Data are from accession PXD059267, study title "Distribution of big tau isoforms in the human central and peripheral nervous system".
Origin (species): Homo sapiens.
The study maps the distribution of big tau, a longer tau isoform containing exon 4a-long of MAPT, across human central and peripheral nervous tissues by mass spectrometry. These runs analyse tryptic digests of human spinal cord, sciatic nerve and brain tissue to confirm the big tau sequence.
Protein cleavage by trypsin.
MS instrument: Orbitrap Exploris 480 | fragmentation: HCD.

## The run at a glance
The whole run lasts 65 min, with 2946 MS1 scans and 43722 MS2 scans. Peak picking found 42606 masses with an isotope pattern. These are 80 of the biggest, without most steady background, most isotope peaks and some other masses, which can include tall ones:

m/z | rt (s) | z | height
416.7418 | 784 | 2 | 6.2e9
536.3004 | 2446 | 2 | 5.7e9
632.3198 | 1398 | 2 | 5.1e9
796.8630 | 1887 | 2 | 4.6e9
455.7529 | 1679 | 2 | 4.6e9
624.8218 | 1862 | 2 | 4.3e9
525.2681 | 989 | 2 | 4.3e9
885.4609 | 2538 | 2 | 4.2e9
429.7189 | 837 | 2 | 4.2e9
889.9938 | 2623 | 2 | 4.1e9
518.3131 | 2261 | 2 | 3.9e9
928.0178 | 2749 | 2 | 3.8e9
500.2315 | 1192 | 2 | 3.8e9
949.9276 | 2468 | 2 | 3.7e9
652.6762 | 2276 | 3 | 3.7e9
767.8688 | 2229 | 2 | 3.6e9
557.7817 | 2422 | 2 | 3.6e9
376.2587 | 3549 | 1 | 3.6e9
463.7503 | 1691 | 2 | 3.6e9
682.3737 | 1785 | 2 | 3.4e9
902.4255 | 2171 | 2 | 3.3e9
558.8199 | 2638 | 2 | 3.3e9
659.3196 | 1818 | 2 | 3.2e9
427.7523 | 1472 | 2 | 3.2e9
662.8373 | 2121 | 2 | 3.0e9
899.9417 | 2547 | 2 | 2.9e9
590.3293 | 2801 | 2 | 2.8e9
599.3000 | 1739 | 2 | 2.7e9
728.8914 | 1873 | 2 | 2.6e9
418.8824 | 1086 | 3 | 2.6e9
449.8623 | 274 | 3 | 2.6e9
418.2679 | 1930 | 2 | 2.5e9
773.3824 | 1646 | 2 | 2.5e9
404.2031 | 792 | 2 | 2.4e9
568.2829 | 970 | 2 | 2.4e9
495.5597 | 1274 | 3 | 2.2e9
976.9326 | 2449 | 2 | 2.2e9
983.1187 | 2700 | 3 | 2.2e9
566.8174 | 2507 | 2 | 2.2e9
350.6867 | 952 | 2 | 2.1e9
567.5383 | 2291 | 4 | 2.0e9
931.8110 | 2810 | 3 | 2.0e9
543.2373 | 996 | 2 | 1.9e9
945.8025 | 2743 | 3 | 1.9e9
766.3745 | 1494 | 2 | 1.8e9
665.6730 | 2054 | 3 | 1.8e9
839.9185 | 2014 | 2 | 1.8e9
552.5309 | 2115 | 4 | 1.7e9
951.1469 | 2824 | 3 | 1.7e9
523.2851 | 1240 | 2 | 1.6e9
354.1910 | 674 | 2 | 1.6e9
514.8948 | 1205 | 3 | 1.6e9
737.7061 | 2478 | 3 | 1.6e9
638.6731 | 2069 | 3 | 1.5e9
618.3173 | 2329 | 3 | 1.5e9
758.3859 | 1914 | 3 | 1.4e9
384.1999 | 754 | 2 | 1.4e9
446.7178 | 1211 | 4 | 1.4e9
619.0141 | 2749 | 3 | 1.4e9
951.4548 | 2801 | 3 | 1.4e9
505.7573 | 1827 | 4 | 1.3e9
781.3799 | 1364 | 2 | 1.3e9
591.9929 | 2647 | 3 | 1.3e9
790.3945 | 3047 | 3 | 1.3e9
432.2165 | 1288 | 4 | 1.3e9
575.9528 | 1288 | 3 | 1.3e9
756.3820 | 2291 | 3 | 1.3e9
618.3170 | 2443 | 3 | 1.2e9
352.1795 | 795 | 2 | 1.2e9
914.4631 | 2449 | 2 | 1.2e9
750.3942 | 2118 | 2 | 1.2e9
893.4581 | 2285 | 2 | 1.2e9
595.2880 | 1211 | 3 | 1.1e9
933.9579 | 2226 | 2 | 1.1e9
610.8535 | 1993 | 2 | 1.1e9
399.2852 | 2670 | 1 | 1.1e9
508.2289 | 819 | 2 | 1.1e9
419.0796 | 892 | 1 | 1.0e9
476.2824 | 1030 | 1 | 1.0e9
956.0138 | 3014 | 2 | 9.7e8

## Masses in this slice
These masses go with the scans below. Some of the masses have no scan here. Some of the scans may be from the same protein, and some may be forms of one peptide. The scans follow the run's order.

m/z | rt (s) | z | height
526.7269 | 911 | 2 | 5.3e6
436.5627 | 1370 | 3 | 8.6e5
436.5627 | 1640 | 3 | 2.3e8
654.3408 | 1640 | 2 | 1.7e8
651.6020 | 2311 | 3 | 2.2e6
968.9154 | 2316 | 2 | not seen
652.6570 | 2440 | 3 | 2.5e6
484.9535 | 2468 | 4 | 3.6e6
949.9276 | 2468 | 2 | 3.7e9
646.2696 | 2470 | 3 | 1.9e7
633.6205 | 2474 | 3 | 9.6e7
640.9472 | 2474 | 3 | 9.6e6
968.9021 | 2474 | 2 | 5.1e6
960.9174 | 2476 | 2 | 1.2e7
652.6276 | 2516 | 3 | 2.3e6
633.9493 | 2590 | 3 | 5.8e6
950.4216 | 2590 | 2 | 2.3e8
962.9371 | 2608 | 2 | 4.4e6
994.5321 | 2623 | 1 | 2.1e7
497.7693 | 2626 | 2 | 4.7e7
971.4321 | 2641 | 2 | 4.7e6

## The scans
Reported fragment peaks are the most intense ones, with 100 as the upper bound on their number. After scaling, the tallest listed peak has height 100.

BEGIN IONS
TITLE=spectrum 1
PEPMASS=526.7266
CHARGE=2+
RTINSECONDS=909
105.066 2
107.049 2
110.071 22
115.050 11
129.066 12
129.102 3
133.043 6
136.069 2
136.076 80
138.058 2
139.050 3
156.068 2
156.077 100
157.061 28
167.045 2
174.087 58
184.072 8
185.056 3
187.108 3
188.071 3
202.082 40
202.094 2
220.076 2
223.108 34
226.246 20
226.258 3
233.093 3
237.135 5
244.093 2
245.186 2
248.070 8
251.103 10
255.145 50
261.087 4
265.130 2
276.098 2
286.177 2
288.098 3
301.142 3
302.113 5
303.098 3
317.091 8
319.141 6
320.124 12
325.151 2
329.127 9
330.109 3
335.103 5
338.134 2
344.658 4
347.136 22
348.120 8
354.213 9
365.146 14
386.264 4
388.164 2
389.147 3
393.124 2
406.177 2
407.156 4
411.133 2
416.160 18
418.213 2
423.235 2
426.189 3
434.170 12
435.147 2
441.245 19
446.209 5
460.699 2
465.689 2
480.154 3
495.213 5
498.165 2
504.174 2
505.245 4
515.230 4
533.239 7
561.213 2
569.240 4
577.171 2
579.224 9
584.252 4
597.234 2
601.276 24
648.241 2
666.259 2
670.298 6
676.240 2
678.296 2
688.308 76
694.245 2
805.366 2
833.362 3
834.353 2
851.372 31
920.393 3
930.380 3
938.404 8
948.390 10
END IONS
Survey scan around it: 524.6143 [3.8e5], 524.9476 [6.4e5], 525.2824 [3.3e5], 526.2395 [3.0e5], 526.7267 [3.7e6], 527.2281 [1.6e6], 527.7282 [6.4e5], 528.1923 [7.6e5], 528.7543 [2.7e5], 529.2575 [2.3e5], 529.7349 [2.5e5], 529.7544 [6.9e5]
Ion assignments: 156.077 y1 +H | 255.145 y2 +V | 354.213 y3 +V | 441.245 y4 +S | 601.276 y5 +C[Carbamidomethyl] | 301.142 y5 2+ | 688.308 y6 +S | 344.658 y6 2+ | 851.372 y7 +Y | 426.189 y7 2+ | 938.404 y8 +S | 202.082 b2 +NS | 365.146 b3 +Y | 237.135 y2-H2O | 423.235 y4-H2O | 670.298 y6-H2O | 833.362 y7-H2O | 920.393 y8-H2O | 460.699 y8-H2O 2+ | 184.072 b2-H2O | 185.056 b2-NH3 | 347.136 b3-H2O | 348.120 b3-NH3 | 434.170 b4-H2O | 435.147 b4-NH3 | 174.087 a2 | 187.108 internal-SV | 220.076 internal-SC[Carbamidomethyl]-CO | 223.108 internal-SY-CO | 233.093 internal-SY-H2O | 248.070 internal-SC[Carbamidomethyl] | 251.103 internal-SY | 286.177 internal-SVV | 317.091 internal-SC[Carbamidomethyl]S-H2O | 320.124 internal-SYS-H2O | 335.103 internal-SC[Carbamidomethyl]S | 338.134 internal-SYS | 393.124 internal-YSC[Carbamidomethyl]-H2O | 411.133 internal-YSC[Carbamidomethyl] | 446.209 internal-C[Carbamidomethyl]SVV | 498.165 internal-SYSC[Carbamidomethyl] | 110.071 imm H | 133.043 imm C(cam) | 136.076 imm Y
Assignment: NSYSC[Carbamidomethyl]SVVH - almost certain

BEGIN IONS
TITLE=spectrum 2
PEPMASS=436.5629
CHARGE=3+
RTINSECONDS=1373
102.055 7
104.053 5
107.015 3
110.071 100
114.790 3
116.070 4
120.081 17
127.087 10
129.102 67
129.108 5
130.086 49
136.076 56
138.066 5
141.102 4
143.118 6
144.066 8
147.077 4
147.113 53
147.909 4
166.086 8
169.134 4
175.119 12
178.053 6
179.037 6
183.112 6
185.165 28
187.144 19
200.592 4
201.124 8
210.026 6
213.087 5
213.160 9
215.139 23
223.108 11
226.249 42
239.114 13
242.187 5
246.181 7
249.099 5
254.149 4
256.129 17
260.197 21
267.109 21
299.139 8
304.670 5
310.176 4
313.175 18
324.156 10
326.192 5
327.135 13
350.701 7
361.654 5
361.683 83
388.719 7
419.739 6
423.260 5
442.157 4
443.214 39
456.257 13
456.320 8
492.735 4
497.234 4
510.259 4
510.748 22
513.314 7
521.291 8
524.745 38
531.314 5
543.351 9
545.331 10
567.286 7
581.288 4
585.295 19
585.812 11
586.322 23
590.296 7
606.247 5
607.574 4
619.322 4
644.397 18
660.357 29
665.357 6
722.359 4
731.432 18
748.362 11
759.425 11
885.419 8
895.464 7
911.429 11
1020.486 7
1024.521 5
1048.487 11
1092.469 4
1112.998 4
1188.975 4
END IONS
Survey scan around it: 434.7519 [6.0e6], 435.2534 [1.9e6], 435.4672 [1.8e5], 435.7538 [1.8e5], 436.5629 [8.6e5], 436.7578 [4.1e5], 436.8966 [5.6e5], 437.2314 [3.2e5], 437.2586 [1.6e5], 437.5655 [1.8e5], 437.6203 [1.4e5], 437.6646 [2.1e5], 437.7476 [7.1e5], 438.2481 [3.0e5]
Ion assignments: no assignments
Assignment: unknown

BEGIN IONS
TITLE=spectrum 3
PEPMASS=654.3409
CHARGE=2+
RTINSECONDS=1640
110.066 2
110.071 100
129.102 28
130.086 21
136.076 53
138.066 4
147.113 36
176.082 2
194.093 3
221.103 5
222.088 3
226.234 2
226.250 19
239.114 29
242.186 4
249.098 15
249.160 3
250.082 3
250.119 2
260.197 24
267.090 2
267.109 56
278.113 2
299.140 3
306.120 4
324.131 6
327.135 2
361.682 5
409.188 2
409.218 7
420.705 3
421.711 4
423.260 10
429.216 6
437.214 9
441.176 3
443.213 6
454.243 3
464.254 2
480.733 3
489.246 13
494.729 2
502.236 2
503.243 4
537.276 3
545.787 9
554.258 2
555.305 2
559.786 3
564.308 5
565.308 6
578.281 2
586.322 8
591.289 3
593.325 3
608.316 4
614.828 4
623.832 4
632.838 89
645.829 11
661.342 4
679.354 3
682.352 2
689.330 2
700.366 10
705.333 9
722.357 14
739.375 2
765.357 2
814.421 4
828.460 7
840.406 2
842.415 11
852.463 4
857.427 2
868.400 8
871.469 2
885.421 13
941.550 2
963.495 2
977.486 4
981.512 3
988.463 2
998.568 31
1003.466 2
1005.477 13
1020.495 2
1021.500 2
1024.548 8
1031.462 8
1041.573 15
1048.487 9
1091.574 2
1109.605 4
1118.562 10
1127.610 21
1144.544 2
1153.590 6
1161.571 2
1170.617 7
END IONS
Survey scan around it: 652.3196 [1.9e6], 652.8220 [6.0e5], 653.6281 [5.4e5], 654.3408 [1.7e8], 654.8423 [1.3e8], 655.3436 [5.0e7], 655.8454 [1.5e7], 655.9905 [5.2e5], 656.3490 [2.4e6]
Ion assignments: 147.113 y1 +K | 260.197 y2 +L | 423.260 y3 +Y | 586.322 y4 +Y | 700.366 y5 +N | 871.469 y6 +K[Carbamyl] | 1041.573 y8 +GL | 1170.617 y9 +E | 267.109 b2 +HE | 324.131 b3 +G | 437.214 b4 +L | 608.316 b5 +K[Carbamyl] | 722.357 b6 +N | 361.682 b6 2+ | 885.421 b7 +Y | 443.213 b7 2+ | 1048.487 b8 +Y | 1161.571 b9 +L | 129.102 y1-H2O | 130.086 y1-NH3 | 242.186 y2-H2O | 1024.548 y8-NH3 | 1153.590 y9-NH3 | 249.098 b2-H2O | 306.120 b3-H2O | 591.289 b5-NH3 | 705.333 b6-NH3 | 868.400 b7-NH3 | 1031.462 b8-NH3 | 1144.544 b9-NH3 | 239.114 a2 | 409.218 a4 | 857.427 a7 | 1020.495 a8 | 645.829 p-NH3 2+ | 250.119 internal-NY-CO | 278.113 internal-NY | 299.140 internal-YY-CO | 327.135 internal-YY | 441.176 internal-NYY | 554.258 internal-NYYL | 110.071 imm H | 136.076 imm Y | 1021.500 a8 13C
Assignment: HEGLK[Carbamyl]NYYLK - highly likely

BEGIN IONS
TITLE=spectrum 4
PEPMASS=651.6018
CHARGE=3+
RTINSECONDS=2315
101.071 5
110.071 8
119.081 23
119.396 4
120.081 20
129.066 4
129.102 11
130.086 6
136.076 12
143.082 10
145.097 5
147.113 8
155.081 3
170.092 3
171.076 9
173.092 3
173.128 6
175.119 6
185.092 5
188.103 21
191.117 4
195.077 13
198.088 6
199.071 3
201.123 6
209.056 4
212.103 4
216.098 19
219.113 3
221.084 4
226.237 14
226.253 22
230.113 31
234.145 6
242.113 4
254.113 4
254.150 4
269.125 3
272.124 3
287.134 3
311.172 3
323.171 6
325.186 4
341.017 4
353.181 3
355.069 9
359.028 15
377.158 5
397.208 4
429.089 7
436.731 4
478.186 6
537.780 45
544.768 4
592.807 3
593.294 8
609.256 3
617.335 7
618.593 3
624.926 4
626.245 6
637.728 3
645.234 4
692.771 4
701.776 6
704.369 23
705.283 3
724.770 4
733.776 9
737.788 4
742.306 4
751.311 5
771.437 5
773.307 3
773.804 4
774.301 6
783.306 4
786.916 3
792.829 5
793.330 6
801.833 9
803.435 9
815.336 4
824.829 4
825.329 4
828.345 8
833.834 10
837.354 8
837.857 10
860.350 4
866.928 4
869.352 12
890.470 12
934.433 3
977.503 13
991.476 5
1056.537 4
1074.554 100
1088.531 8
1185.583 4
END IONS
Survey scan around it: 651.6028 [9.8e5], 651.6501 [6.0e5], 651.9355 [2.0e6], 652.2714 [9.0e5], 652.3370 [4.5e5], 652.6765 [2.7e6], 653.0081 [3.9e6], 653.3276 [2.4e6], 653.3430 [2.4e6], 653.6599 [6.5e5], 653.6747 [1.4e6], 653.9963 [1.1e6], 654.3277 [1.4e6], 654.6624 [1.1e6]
Ion assignments: 147.113 y1 +K | 234.145 y2 +S | 397.208 y3 +Y | 733.776 y12 2+ | 783.306 y13 2+ +V | 833.834 y14 2+ +T | 869.352 y15 2+ +A | 216.098 b2 +NT | 287.134 b3 +A | 129.102 y1-H2O | 130.086 y1-NH3 | 837.354 y6-NH3 | 934.433 y8-CH4SO | 701.776 y12-CH4SO 2+ | 724.770 y12-H2O 2+ | 751.311 y13-CH4SO 2+ | 774.301 y13-H2O 2+ | 801.833 y14-CH4SO 2+ | 824.829 y14-H2O 2+ | 860.350 y15-H2O 2+ | 198.088 b2-H2O | 199.071 b2-NH3 | 269.125 b3-H2O | 188.103 a2 | 120.081 imm F | 136.076 imm Y | 825.329 y14-H2O 2+ 13C
Assignment: NTATVLDSDGSYFM[Oxidation]YSK and a calcium ion in place of two protons (+37.947 Da), position not fixed by the fragments - about even

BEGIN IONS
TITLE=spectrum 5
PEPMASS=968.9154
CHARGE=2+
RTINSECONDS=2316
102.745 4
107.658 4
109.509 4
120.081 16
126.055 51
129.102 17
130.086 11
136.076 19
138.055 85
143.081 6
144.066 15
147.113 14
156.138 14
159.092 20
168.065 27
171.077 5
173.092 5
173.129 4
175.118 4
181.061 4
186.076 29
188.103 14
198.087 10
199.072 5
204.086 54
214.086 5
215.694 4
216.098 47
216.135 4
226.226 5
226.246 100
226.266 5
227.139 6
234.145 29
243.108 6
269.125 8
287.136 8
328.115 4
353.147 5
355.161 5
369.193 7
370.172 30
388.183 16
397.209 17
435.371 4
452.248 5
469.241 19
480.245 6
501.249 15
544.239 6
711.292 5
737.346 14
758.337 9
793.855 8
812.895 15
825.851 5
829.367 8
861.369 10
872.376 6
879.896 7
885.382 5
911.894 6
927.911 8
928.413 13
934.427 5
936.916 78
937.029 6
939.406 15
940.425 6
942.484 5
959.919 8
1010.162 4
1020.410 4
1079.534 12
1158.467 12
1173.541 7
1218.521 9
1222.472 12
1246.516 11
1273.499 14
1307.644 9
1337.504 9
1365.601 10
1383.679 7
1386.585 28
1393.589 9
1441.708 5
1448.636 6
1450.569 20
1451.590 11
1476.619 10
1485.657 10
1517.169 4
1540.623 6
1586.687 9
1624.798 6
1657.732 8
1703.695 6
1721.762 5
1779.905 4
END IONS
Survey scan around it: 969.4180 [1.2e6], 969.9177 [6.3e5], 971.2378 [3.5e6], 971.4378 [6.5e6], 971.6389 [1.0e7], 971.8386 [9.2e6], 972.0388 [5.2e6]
Ion assignments: 147.113 y1 +K | 234.145 y2 +S | 397.209 y3 +Y | 544.239 y4 +M[Oxidation] | 1337.504 y11 | 1450.569 y12 +L | 825.851 y14 2+ +TV | 861.369 y15 2+ +A | 911.894 y16 2+ +T | 216.098 b2 +NT | 287.136 b3 +A | 388.183 b4 +T | 737.346 b7 +VLD[Cation:Na] | 939.406 b9 +SD | 1246.516 b12 +GSY | 1393.589 b13 +F | 1540.623 b14 +M[Oxidation] | 1703.695 b15 +Y | 129.102 y1-H2O | 130.086 y1-NH3 | 216.135 y2-H2O | 480.245 y4-CH4SO | 934.427 y8-CH4SO | 1273.499 y11-CH4SO | 1386.585 y12-CH4SO | 1485.657 y13-CH4SO | 793.855 y14-CH4SO 2+ | 1657.732 y15-CH4SO | 829.367 y15-CH4SO 2+ | 879.896 y16-CH4SO 2+ | 198.087 b2-H2O | 199.072 b2-NH3 | 269.125 b3-H2O | 370.172 b4-H2O | 469.241 b5-H2O | 1476.619 b14-CH4SO | 188.103 a2 | 1218.521 a12 | 1365.601 a13 | 936.916 p-CH4SO 2+ | 959.919 p-H2O 2+ | 120.081 imm F | 136.076 imm Y
Assignment: NTATVLDSDGSYFM[Oxidation]YSK plus a sodium ion in place of a proton (+21.982 Da), site not determined - highly likely

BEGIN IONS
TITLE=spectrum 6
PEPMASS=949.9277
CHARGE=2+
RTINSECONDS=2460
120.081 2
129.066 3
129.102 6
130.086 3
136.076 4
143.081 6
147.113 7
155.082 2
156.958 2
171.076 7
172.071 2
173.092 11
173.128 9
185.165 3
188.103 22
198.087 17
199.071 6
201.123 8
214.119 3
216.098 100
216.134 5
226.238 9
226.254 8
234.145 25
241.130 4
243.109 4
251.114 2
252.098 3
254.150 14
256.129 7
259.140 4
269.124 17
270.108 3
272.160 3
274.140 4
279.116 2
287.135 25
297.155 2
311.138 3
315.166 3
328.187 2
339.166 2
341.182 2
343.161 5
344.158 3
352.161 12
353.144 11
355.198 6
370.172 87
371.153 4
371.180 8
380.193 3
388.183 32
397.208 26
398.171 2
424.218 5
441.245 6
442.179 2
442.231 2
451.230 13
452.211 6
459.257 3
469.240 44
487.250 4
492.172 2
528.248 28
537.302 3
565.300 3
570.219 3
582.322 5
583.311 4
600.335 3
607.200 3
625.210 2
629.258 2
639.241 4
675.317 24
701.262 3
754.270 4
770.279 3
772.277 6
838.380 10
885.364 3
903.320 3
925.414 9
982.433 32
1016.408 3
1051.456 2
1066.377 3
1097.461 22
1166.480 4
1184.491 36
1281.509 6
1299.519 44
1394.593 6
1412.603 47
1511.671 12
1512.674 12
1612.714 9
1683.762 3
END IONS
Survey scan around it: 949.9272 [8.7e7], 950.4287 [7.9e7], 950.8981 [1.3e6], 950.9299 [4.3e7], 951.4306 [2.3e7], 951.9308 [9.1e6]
Against scan 5, the neutral mass is about 37.98 Da lighter. The peaks in common include scan 5's b2, b3, b4, y1, y2 and y3. Shifted by that mass: scan 5's y11 to 1299.519, y12 to 1412.603.
Ion assignments: 147.113 y1 +K | 234.145 y2 +S | 397.208 y3 +Y | 528.248 y4 +M | 675.317 y5 +F | 838.380 y6 +Y | 925.414 y7 +S | 982.433 y8 +G | 1097.461 y9 +D | 1184.491 y10 +S | 1299.519 y11 +D | 1412.603 y12 +L | 1511.671 y13 +V | 1612.714 y14 +T | 1683.762 y15 +A | 216.098 b2 +NT | 287.135 b3 +A | 388.183 b4 +T | 487.250 b5 +V | 600.335 b6 +L | 129.102 y1-H2O | 130.086 y1-NH3 | 216.134 y2-H2O | 1166.480 y10-H2O | 1281.509 y11-H2O | 1394.593 y12-H2O | 198.087 b2-H2O | 199.071 b2-NH3 | 269.124 b3-H2O | 270.108 b3-NH3 | 370.172 b4-H2O | 371.153 b4-NH3 | 469.240 b5-H2O | 582.322 b6-H2O | 583.311 b6-NH3 | 188.103 a2 | 259.140 a3 | 459.257 a5 | 155.082 internal-TA-H2O | 173.092 internal-TA | 173.128 internal-TV-CO | 201.123 internal-TV | 254.150 internal-ATV-H2O | 256.129 internal-TAT-H2O | 272.160 internal-ATV | 274.140 internal-TAT | 279.116 internal-FM | 311.138 internal-YF | 328.187 internal-VLD | 398.171 internal-SYF | 442.179 internal-YFM | 120.081 imm F | 136.076 imm Y | 1512.674 y13 13C
Assignment: NTATVLDSDGSYFMYSK - almost certain

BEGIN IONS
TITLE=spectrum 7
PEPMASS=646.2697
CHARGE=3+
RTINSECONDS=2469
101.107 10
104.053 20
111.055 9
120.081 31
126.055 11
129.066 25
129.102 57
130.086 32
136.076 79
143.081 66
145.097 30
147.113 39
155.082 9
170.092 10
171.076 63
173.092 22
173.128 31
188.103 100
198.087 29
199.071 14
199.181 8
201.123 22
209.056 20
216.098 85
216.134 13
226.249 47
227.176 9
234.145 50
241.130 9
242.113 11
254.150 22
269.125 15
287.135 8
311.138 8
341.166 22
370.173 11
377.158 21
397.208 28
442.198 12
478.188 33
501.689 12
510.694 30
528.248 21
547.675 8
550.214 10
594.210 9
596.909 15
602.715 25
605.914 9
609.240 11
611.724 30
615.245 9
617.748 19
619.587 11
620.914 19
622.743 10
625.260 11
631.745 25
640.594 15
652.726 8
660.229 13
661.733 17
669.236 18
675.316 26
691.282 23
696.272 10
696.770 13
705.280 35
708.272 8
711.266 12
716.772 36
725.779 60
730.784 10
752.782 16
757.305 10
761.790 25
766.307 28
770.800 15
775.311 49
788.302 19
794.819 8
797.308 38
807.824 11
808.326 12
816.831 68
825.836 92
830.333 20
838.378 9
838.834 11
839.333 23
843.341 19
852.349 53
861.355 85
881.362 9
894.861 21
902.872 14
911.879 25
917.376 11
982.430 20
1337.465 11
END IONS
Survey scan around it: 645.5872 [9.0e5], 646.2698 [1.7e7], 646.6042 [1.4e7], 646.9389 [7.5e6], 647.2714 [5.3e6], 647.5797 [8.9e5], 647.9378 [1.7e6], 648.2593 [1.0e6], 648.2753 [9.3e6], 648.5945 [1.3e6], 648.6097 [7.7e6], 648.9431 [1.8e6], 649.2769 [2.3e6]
Relative to scan 6, this peptide measures about 37.95 Da heavier. The peaks in common include scan 6's b3, y1, y2, y3, y4, y5, y6 and y8. Moved by the same mass: scan 6's y11 to 1337.465.
Ion assignments: 147.113 y1 +K | 234.145 y2 +S | 397.208 y3 +Y | 528.248 y4 +M | 675.316 y5 +F | 838.378 y6 +Y | 982.430 y8 +GS | 611.724 y10 2+ +SD[Cation:Ca] | 1337.465 y11 +D | 669.236 y11 2+ | 725.779 y12 2+ +L | 775.311 y13 2+ +V | 825.836 y14 2+ +T | 861.355 y15 2+ +A | 911.879 y16 2+ +T | 216.098 b2 +NT | 287.135 b3 +A | 129.102 y1-H2O | 130.086 y1-NH3 | 216.134 y2-H2O | 602.715 y10-H2O 2+ | 660.229 y11-H2O 2+ | 716.772 y12-H2O 2+ | 766.307 y13-H2O 2+ | 816.831 y14-H2O 2+ | 852.349 y15-H2O 2+ | 902.872 y16-H2O 2+ | 198.087 b2-H2O | 199.071 b2-NH3 | 269.125 b3-H2O | 370.173 b4-H2O | 188.103 a2 | 640.594 p-NH3 3+ | 145.097 internal-TA-CO | 155.082 internal-TA-H2O | 173.092 internal-TA | 173.128 internal-TV-CO | 201.123 internal-TV | 311.138 internal-YF | 101.107 imm K | 104.053 imm M | 120.081 imm F | 136.076 imm Y
Assignment: NTATVLDSDGSYFMYSK, carrying a calcium ion in place of two protons (+37.947 Da) at an undetermined site - highly likely

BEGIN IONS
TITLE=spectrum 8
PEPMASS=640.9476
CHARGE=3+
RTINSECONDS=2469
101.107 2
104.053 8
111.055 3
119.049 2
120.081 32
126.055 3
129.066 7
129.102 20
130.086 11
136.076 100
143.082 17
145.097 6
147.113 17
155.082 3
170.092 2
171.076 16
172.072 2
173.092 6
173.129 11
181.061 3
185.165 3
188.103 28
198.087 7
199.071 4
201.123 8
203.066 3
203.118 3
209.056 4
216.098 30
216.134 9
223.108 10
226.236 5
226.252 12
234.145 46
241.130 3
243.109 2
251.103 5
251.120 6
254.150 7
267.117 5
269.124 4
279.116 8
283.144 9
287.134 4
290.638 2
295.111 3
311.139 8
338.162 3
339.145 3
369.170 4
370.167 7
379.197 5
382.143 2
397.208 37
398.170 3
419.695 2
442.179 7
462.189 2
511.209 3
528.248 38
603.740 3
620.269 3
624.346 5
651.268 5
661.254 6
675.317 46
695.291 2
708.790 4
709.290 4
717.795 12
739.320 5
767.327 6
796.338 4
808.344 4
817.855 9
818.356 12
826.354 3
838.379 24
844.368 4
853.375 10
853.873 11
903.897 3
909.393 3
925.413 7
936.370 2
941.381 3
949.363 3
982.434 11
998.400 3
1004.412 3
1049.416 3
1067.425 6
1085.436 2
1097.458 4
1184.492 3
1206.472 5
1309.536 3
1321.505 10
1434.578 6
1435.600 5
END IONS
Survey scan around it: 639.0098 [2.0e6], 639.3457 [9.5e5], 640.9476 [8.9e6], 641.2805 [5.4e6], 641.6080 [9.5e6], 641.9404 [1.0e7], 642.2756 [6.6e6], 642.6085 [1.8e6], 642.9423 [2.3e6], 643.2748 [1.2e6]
Against scan 5, the neutral mass is about 16.00 Da lighter. Recurring here: scan 5's b2, b3, y1, y2 and y3. Moved by the same mass, divided by the ion's charge: scan 5's y4 to 528.248, y11 to 1321.505, y12 to 1434.578, y14 2+ to 817.855, y15 2+ to 853.375.
Ion assignments: 147.113 y1 +K | 234.145 y2 +S | 397.208 y3 +Y | 528.248 y4 +M | 675.317 y5 +F | 338.162 y5 2+ | 838.379 y6 +Y | 419.695 y6 2+ | 925.413 y7 +S | 982.434 y8 +G | 1097.458 y9 +D | 1184.492 y10 +S | 1321.505 y11 +D[Cation:Na] | 661.254 y11 2+ | 1434.578 y12 +L | 717.795 y12 2+ | 767.327 y13 2+ +V | 817.855 y14 2+ +T | 853.375 y15 2+ +A | 903.897 y16 2+ +T | 216.098 b2 +NT | 287.134 b3 +A | 129.102 y1-H2O | 130.086 y1-NH3 | 216.134 y2-H2O | 379.197 y3-H2O | 708.790 y12-H2O 2+ | 709.290 y12-NH3 2+ | 844.368 y15-H2O 2+ | 198.087 b2-H2O | 199.071 b2-NH3 | 269.124 b3-H2O | 188.103 a2 | 145.097 internal-TA-CO | 155.082 internal-TA-H2O | 173.092 internal-TA | 173.129 internal-TV-CO | 201.123 internal-TV | 203.066 internal-SD | 223.108 internal-SY-CO | 251.103 internal-SY | 251.120 internal-FM-CO | 267.117 internal-MY-CO | 279.116 internal-FM | 283.144 internal-YF-CO | 295.111 internal-MY | 311.139 internal-YF | 382.143 internal-MYS | 398.170 internal-SYF | 442.179 internal-YFM | 101.107 imm K | 104.053 imm M | 120.081 imm F | 136.076 imm Y | 818.356 y14 2+ 13C | 853.873 y15 2+ 13C
Assignment: NTATVLDSDGSYFMYSK plus a sodium ion in place of a proton (+21.982 Da), site not determined - highly likely

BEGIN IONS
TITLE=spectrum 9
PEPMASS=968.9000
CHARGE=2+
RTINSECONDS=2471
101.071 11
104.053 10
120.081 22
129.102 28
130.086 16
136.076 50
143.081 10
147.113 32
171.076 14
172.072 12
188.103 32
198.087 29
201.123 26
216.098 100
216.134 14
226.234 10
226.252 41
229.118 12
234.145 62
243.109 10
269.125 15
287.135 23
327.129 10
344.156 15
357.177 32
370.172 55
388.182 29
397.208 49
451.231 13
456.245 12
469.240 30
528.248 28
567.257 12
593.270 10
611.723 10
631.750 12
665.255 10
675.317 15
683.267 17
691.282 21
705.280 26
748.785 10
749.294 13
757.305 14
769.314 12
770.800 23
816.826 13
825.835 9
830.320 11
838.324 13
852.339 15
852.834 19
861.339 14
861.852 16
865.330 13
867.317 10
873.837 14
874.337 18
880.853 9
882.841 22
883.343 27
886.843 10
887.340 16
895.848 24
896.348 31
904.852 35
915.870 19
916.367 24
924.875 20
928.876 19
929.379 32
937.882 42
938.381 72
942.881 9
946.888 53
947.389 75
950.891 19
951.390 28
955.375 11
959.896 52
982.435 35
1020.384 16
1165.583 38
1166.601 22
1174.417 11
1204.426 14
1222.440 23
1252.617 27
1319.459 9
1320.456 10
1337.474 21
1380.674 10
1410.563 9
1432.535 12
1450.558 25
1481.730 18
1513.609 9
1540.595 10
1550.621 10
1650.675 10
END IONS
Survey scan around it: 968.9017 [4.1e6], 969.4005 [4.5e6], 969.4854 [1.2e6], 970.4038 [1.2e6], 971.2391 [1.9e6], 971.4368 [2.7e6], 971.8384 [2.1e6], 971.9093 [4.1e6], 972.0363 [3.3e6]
Ion assignments: no assignments
Assignment: no peptide assigned

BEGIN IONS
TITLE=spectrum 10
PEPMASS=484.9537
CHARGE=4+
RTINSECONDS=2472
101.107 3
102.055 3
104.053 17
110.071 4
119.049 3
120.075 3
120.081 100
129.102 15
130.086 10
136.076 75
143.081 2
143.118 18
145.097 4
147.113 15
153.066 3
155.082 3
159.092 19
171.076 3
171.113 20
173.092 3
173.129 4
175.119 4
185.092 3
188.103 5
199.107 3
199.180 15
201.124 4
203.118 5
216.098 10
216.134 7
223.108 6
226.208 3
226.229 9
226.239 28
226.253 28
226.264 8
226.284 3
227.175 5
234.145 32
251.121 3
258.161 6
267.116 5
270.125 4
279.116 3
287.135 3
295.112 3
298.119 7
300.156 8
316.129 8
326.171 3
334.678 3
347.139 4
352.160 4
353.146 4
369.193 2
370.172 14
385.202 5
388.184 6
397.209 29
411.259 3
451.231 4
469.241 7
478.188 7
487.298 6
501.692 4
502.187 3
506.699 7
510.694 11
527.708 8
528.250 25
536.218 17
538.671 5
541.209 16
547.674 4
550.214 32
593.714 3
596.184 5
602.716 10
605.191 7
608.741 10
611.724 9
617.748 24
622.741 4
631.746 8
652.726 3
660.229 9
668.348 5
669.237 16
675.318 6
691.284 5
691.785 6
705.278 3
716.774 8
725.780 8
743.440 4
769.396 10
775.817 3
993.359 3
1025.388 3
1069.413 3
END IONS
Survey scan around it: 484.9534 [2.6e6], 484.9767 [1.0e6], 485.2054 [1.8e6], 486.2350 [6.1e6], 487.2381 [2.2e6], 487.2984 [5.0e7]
Same neutral mass as scan 7, at another charge and at about the same time. Shared peaks include that scan's y1, y2, y3, y4, y5, y10 2+, y11 2+ and y12 2+.
Ion assignments: 147.113 y1 +K | 234.145 y2 +S | 397.209 y3 +Y | 199.107 y3 2+ | 528.250 y4 +M | 675.318 y5 +F | 611.724 y10 2+ | 669.237 y11 2+ +D | 725.780 y12 2+ +L | 216.098 b2 +NT | 287.135 b3 +A | 388.184 b4 +T | 129.102 y1-H2O | 130.086 y1-NH3 | 216.134 y2-H2O | 602.716 y10-H2O 2+ | 660.229 y11-H2O 2+ | 716.774 y12-H2O 2+ | 370.172 b4-H2O | 469.241 b5-H2O | 188.103 a2 | 145.097 internal-TA-CO | 155.082 internal-TA-H2O | 173.092 internal-TA | 173.129 internal-TV-CO | 201.124 internal-TV | 251.121 internal-FM-CO | 267.116 internal-MY-CO | 279.116 internal-FM | 295.112 internal-MY | 101.107 imm K | 104.053 imm M | 120.081 imm F | 136.076 imm Y
Assignment: NTATVLDSDGSYFMYSK, carrying a calcium ion in place of two protons (+37.947 Da) at an undetermined site - highly likely

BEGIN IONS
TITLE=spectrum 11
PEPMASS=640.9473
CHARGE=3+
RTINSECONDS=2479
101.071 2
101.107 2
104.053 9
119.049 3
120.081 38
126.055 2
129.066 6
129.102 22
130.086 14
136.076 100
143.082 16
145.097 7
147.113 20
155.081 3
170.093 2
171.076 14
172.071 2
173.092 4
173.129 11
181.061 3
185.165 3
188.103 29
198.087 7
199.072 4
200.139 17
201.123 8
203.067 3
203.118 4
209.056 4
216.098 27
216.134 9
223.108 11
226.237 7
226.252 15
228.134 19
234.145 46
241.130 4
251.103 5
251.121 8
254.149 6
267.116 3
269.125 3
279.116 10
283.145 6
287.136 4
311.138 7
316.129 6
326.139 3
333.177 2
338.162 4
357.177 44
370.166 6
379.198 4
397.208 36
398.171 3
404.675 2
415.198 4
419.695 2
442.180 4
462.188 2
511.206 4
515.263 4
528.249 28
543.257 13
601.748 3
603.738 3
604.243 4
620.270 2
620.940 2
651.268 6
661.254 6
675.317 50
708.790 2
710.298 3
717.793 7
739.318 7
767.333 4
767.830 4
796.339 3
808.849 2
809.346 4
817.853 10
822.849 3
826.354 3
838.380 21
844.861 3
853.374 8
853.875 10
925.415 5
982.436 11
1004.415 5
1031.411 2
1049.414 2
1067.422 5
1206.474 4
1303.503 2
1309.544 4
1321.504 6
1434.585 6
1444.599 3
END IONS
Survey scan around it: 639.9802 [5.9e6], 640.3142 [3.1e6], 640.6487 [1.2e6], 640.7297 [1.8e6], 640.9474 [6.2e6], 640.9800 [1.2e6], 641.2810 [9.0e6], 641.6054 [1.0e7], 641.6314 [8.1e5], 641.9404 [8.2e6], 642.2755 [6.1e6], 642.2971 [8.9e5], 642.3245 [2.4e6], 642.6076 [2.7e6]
Same precursor as scan 8 and at about the same time. A modification may sit on another residue here, which would move the fragments between the two sites. The peaks in common include scan 8's y8, y11, y11 2+, y12, y12 2+, y13 2+, y14 2+ and y15 2+.
Ion assignments: 147.113 y1 +K | 234.145 y2 +S | 397.208 y3 +Y | 528.249 y4 +M | 675.317 y5 +F | 338.162 y5 2+ | 838.380 y6 +Y | 419.695 y6 2+ | 925.415 y7 +S | 982.436 y8 +G | 1206.474 y10 +SD[Cation:Na] | 603.738 y10 2+ | 1321.504 y11 +D | 661.254 y11 2+ | 1434.585 y12 +L | 717.793 y12 2+ | 767.333 y13 2+ +V | 817.853 y14 2+ +T | 853.374 y15 2+ +A | 216.098 b2 +NT | 287.136 b3 +A | 129.102 y1-H2O | 130.086 y1-NH3 | 216.134 y2-H2O | 379.198 y3-H2O | 708.790 y12-H2O 2+ | 808.849 y14-H2O 2+ | 809.346 y14-NH3 2+ | 844.861 y15-NH3 2+ | 198.087 b2-H2O | 199.072 b2-NH3 | 269.125 b3-H2O | 188.103 a2 | 145.097 internal-TA-CO | 155.081 internal-TA-H2O | 173.092 internal-TA | 173.129 internal-TV-CO | 201.123 internal-TV | 203.067 internal-DS | 223.108 internal-SY-CO | 251.103 internal-SY | 251.121 internal-FM-CO | 279.116 internal-FM | 283.145 internal-YF-CO | 311.138 internal-YF | 398.171 internal-SYF | 442.180 internal-YFM | 101.107 imm K | 104.053 imm M | 120.081 imm F | 136.076 imm Y | 604.243 y10 2+ 13C | 767.830 y13 2+ 13C | 853.875 y15 2+ 13C
Assignment: NTATVLDSDGSYFMYSK and a sodium ion in place of a proton (+21.982 Da), position not fixed by the fragments - highly likely

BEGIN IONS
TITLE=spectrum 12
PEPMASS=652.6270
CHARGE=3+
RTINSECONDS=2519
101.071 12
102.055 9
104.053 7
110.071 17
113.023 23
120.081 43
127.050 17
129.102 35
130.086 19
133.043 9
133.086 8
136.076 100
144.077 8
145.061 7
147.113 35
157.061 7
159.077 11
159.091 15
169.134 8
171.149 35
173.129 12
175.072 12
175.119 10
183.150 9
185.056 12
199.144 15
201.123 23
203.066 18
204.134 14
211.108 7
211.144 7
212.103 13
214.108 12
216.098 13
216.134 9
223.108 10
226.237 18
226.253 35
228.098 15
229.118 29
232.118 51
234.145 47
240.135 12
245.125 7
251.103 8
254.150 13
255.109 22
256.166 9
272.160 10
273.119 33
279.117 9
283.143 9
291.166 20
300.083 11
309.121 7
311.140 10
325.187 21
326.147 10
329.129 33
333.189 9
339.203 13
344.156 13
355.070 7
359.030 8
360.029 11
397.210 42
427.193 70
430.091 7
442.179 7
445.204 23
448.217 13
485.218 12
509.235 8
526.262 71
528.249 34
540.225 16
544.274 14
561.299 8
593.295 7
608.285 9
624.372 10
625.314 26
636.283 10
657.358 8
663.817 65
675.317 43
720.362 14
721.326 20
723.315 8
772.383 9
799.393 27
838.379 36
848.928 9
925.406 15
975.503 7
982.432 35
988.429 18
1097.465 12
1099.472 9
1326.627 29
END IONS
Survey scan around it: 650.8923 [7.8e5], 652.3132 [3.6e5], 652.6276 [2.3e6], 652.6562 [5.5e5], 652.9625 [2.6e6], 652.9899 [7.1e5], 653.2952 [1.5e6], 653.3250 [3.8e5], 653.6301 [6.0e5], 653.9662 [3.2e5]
Against scan 6, the neutral mass is about 57.02 Da heavier. Shared peaks include scan 6's y2, y3, y4, y5, y6, y7, y8 and y9. Moved by the same mass: scan 6's b2 to 273.119, b3 to 344.156, b4 to 445.204, b5 to 544.274, b6 to 657.358.
Ion assignments: 147.113 y1 +K | 234.145 y2 +S | 397.210 y3 +Y | 528.249 y4 +M | 675.317 y5 +F | 838.379 y6 +Y | 925.406 y7 +S | 982.432 y8 +G | 1097.465 y9 +D | 273.119 b2 +[Carbamidomethyl]-NT | 344.156 b3 +A | 445.204 b4 +T | 544.274 b5 +V | 657.358 b6 +L | 772.383 b7 +D | 129.102 y1-H2O | 130.086 y1-NH3 | 216.134 y2-H2O | 540.225 y9-H2O 2+ | 255.109 b2-H2O | 326.147 b3-H2O | 427.193 b4-H2O | 526.262 b5-H2O | 144.077 a1 | 245.125 a2 | 127.050 internal-GS-H2O | 145.061 internal-GS | 173.129 internal-TV-CO | 175.072 internal-DS-CO | 185.056 internal-DS-H2O | 201.123 internal-TV | 203.066 internal-DS | 223.108 internal-SY-CO | 229.118 internal-LD | 251.103 internal-SY | 254.150 internal-ATV-H2O | 272.160 internal-ATV | 279.117 internal-FM | 283.143 internal-YF-CO | 311.140 internal-YF | 442.179 internal-YFM | 104.053 imm M | 120.081 imm F | 136.076 imm Y
Assignment: [Carbamidomethyl]-NTATVLDSDGSYFMYSK - more likely than not

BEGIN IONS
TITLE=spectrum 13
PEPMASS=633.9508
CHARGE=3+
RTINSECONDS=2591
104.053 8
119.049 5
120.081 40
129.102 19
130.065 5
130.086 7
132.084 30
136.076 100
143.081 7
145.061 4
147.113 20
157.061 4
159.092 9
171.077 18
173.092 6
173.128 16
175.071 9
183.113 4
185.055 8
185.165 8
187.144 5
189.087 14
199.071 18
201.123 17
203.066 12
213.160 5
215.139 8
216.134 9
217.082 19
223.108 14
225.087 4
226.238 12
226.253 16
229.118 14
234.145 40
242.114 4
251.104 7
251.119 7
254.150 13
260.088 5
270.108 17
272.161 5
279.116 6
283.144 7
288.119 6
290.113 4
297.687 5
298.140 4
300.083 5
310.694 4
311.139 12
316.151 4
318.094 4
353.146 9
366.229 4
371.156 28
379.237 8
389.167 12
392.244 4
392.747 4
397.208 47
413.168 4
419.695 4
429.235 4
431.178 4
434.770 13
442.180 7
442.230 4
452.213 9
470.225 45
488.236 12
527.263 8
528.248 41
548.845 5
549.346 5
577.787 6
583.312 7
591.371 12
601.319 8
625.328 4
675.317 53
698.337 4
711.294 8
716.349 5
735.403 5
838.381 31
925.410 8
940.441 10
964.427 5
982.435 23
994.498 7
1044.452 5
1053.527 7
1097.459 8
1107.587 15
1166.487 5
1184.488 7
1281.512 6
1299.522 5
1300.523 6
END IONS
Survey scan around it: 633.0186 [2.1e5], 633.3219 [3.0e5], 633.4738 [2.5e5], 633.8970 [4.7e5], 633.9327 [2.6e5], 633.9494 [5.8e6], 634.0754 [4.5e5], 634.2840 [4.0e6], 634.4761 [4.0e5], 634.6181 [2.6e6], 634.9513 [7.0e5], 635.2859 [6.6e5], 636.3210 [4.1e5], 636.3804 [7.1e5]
Compared with scan 6, the neutral mass is about 0.99 Da heavier. The peaks in common include that scan's y4, y5, y6, y7, y8, y9, y10 and y11. Moved by the same mass: scan 6's b2 to 217.082, b3 to 288.119, b4 to 389.167, b5 to 488.236, b6 to 601.319.
Ion assignments: 147.113 y1 +K | 234.145 y2 +S | 397.208 y3 +Y | 528.248 y4 +M | 675.317 y5 +F | 838.381 y6 +Y | 419.695 y6 2+ | 925.410 y7 +S | 982.435 y8 +G | 1097.459 y9 +D | 1184.488 y10 +S | 1299.522 y11 +D | 217.082 b2 +N[Deamidated]T | 288.119 b3 +A | 389.167 b4 +T | 488.236 b5 +V | 601.319 b6 +L | 716.349 b7 +D | 129.102 y1-H2O | 130.086 y1-NH3 | 216.134 y2-H2O | 964.427 y8-H2O | 1166.487 y10-H2O | 1281.512 y11-H2O | 199.071 b2-H2O | 270.108 b3-H2O | 371.156 b4-H2O | 470.225 b5-H2O | 583.312 b6-H2O | 698.337 b7-H2O | 1044.452 b11-H2O | 189.087 a2 | 145.061 internal-GS | 173.092 internal-TA | 173.128 internal-TV-CO | 175.071 internal-DS-CO | 183.113 internal-TV-H2O | 185.055 internal-DS-H2O | 185.165 internal-VL-CO | 201.123 internal-TV | 203.066 internal-DS | 213.160 internal-VL | 223.108 internal-SY-CO | 229.118 internal-LD | 251.104 internal-SY | 251.119 internal-FM-CO | 254.150 internal-ATV-H2O | 260.088 internal-SDG | 272.161 internal-ATV | 279.116 internal-FM | 283.144 internal-YF-CO | 298.140 internal-LDS-H2O | 300.083 internal-DSD-H2O | 311.139 internal-YF | 316.151 internal-LDS | 318.094 internal-DSD | 429.235 internal-TVLD | 431.178 internal-LDSD | 442.180 internal-YFM | 104.053 imm M | 120.081 imm F | 136.076 imm Y | 1300.523 y11 13C
Assignment: N[Deamidated]TATVLDSDGSYFMYSK - almost certain

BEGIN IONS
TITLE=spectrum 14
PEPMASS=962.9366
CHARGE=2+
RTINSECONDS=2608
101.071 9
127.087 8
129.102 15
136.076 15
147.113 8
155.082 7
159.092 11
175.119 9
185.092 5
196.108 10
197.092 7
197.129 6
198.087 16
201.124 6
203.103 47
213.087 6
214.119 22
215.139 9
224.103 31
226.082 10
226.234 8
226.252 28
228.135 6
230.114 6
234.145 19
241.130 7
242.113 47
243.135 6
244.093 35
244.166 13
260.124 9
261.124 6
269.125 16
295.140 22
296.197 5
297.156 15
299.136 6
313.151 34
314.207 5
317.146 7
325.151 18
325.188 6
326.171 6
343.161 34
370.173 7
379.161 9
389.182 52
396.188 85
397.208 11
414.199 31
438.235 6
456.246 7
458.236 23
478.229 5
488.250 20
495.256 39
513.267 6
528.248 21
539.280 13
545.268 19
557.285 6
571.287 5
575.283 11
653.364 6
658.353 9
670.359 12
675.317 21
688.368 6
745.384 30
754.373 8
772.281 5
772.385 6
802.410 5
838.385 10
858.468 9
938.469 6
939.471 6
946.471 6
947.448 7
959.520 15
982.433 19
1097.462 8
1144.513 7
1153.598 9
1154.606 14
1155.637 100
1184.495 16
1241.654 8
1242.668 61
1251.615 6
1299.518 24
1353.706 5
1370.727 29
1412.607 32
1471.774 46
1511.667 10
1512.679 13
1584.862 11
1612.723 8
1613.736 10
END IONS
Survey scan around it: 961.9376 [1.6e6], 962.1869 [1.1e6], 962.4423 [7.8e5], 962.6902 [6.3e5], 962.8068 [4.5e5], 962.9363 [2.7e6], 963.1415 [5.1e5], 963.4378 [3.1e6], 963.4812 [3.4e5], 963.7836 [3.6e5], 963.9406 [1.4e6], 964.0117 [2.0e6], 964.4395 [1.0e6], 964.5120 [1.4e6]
Relative to scan 6, the neutral mass is about 26.02 Da heavier. Shared peaks include scan 6's y6, y8, y9, y10, y11, y12, y13 and y14. Shifted by that mass: that scan's b2 to 242.113, b3 to 313.151, b4 to 414.199, b5 to 513.267.
Ion assignments: 147.113 y1 +K | 234.145 y2 +S | 397.208 y3 +Y | 528.248 y4 +M | 675.317 y5 +F | 838.385 y6 +Y | 982.433 y8 +GS | 1097.462 y9 +D | 1184.495 y10 +S | 1299.518 y11 +D | 1412.607 y12 +L | 1511.667 y13 +V | 1612.723 y14 +T | 242.113 b2 +[Delta:H(2)C(2)]-NT | 313.151 b3 +A | 414.199 b4 +T | 513.267 b5 +V | 129.102 y1-H2O | 224.103 b2-H2O | 295.140 b3-H2O | 396.188 b4-H2O | 495.256 b5-H2O | 214.119 a2 | 296.197 internal-TVL-H2O | 314.207 internal-TVL | 136.076 imm Y | 1512.679 y13 13C | 1613.736 y14 13C
Assignment: [Delta:H(2)C(2)]-NTATVLDSDGSYFMYSK - highly likely

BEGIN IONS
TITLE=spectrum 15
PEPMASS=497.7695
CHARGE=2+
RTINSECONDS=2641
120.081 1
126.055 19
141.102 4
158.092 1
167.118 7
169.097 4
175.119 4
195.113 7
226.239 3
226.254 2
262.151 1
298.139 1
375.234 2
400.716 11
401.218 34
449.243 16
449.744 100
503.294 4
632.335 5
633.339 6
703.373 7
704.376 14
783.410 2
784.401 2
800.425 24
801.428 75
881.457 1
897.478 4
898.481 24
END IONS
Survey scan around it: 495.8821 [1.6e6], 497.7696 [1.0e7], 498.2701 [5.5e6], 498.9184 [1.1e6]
Ion assignments: 175.119 y1 +R | 262.151 y2 +S | 375.234 y3 +L | 503.294 y4 +Q | 632.335 y5 +E | 703.373 y6 +A | 800.425 y7 +P | 400.716 y7 2+ | 897.478 y8 +P | 449.243 y8 2+ | 195.113 b2 +PP | 158.092 y1-NH3 | 167.118 a2 | 298.139 internal-PAE
Assignment: PPPAEQLSR - almost certain

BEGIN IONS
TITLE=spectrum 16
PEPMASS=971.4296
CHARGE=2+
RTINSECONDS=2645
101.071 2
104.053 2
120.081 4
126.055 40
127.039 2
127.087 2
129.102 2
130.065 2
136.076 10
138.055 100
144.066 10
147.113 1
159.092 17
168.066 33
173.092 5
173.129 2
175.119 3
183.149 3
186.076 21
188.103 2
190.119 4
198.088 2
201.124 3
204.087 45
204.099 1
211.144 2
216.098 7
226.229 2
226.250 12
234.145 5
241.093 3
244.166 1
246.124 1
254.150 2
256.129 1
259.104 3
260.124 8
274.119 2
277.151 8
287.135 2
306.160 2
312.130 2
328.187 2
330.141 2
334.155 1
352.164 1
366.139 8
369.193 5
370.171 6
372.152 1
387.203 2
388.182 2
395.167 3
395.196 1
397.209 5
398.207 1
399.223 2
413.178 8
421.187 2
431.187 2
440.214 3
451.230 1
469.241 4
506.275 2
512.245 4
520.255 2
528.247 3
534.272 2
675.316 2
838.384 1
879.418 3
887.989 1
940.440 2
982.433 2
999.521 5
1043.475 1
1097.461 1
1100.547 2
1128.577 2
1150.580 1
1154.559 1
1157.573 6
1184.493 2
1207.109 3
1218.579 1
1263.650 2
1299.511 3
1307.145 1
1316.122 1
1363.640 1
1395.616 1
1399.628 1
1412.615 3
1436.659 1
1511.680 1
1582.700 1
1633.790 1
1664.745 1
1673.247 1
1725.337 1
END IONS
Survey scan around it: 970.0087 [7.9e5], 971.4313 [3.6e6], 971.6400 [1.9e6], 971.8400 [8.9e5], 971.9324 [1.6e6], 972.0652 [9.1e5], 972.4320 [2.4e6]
Ion assignments: 147.113 y1 +K | 234.145 y2 +S | 397.209 y3 +Y | 528.247 y4 +M | 675.316 y5 +F | 838.384 y6 +Y | 982.433 y8 +GS | 1097.461 y9 +D | 1184.493 y10 +S | 1299.511 y11 +D | 1412.615 y12 +L | 1511.680 y13 +V | 259.104 b2 +[Carbamyl]-NT | 330.141 b3 +A | 431.187 b4 +T | 129.102 y1-H2O | 241.093 b2-H2O | 312.130 b3-H2O | 413.178 b4-H2O | 512.245 b5-H2O | 104.053 imm M | 120.081 imm F | 136.076 imm Y
Assignment: [Carbamyl]-NTATVLDSDGSYFMYSK - about even

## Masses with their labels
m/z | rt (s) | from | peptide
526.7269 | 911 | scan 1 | NSYSC[Carbamidomethyl]SVVH
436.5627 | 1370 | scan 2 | not assigned
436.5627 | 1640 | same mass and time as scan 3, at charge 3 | HEGLK[Carbamyl]NYYLK
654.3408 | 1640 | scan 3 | HEGLK[Carbamyl]NYYLK
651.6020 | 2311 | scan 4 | NTATVLDSDGSYFM[Oxidation]YSK with a calcium ion in place of two protons (+37.947 Da) (unlocalised) (only a guess)
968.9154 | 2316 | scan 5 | NTATVLDSDGSYFM[Oxidation]YSK + a sodium ion in place of a proton (+21.982 Da) (site open)
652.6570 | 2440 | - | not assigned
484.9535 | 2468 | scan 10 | NTATVLDSDGSYFMYSK, carrying a calcium ion in place of two protons (+37.947 Da) at an undetermined site
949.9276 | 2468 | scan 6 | NTATVLDSDGSYFMYSK
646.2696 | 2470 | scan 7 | NTATVLDSDGSYFMYSK with a calcium ion in place of two protons (+37.947 Da); the site is not settled
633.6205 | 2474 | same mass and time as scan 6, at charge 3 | NTATVLDSDGSYFMYSK
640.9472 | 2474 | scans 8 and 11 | NTATVLDSDGSYFMYSK plus a sodium ion in place of a proton (+21.982 Da), site not determined
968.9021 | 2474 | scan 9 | not assigned
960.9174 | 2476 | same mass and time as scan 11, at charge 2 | NTATVLDSDGSYFMYSK with a sodium ion in place of a proton (+21.982 Da) (unlocalised)
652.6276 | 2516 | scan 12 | [Carbamidomethyl]-NTATVLDSDGSYFMYSK (uncertain)
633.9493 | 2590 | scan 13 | N[Deamidated]TATVLDSDGSYFMYSK
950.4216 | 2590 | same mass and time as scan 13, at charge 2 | N[Deamidated]TATVLDSDGSYFMYSK
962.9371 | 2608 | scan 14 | [Delta:H(2)C(2)]-NTATVLDSDGSYFMYSK
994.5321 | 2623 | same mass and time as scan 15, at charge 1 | PPPAEQLSR
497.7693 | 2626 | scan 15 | PPPAEQLSR
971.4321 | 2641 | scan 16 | [Carbamyl]-NTATVLDSDGSYFMYSK (only a guess)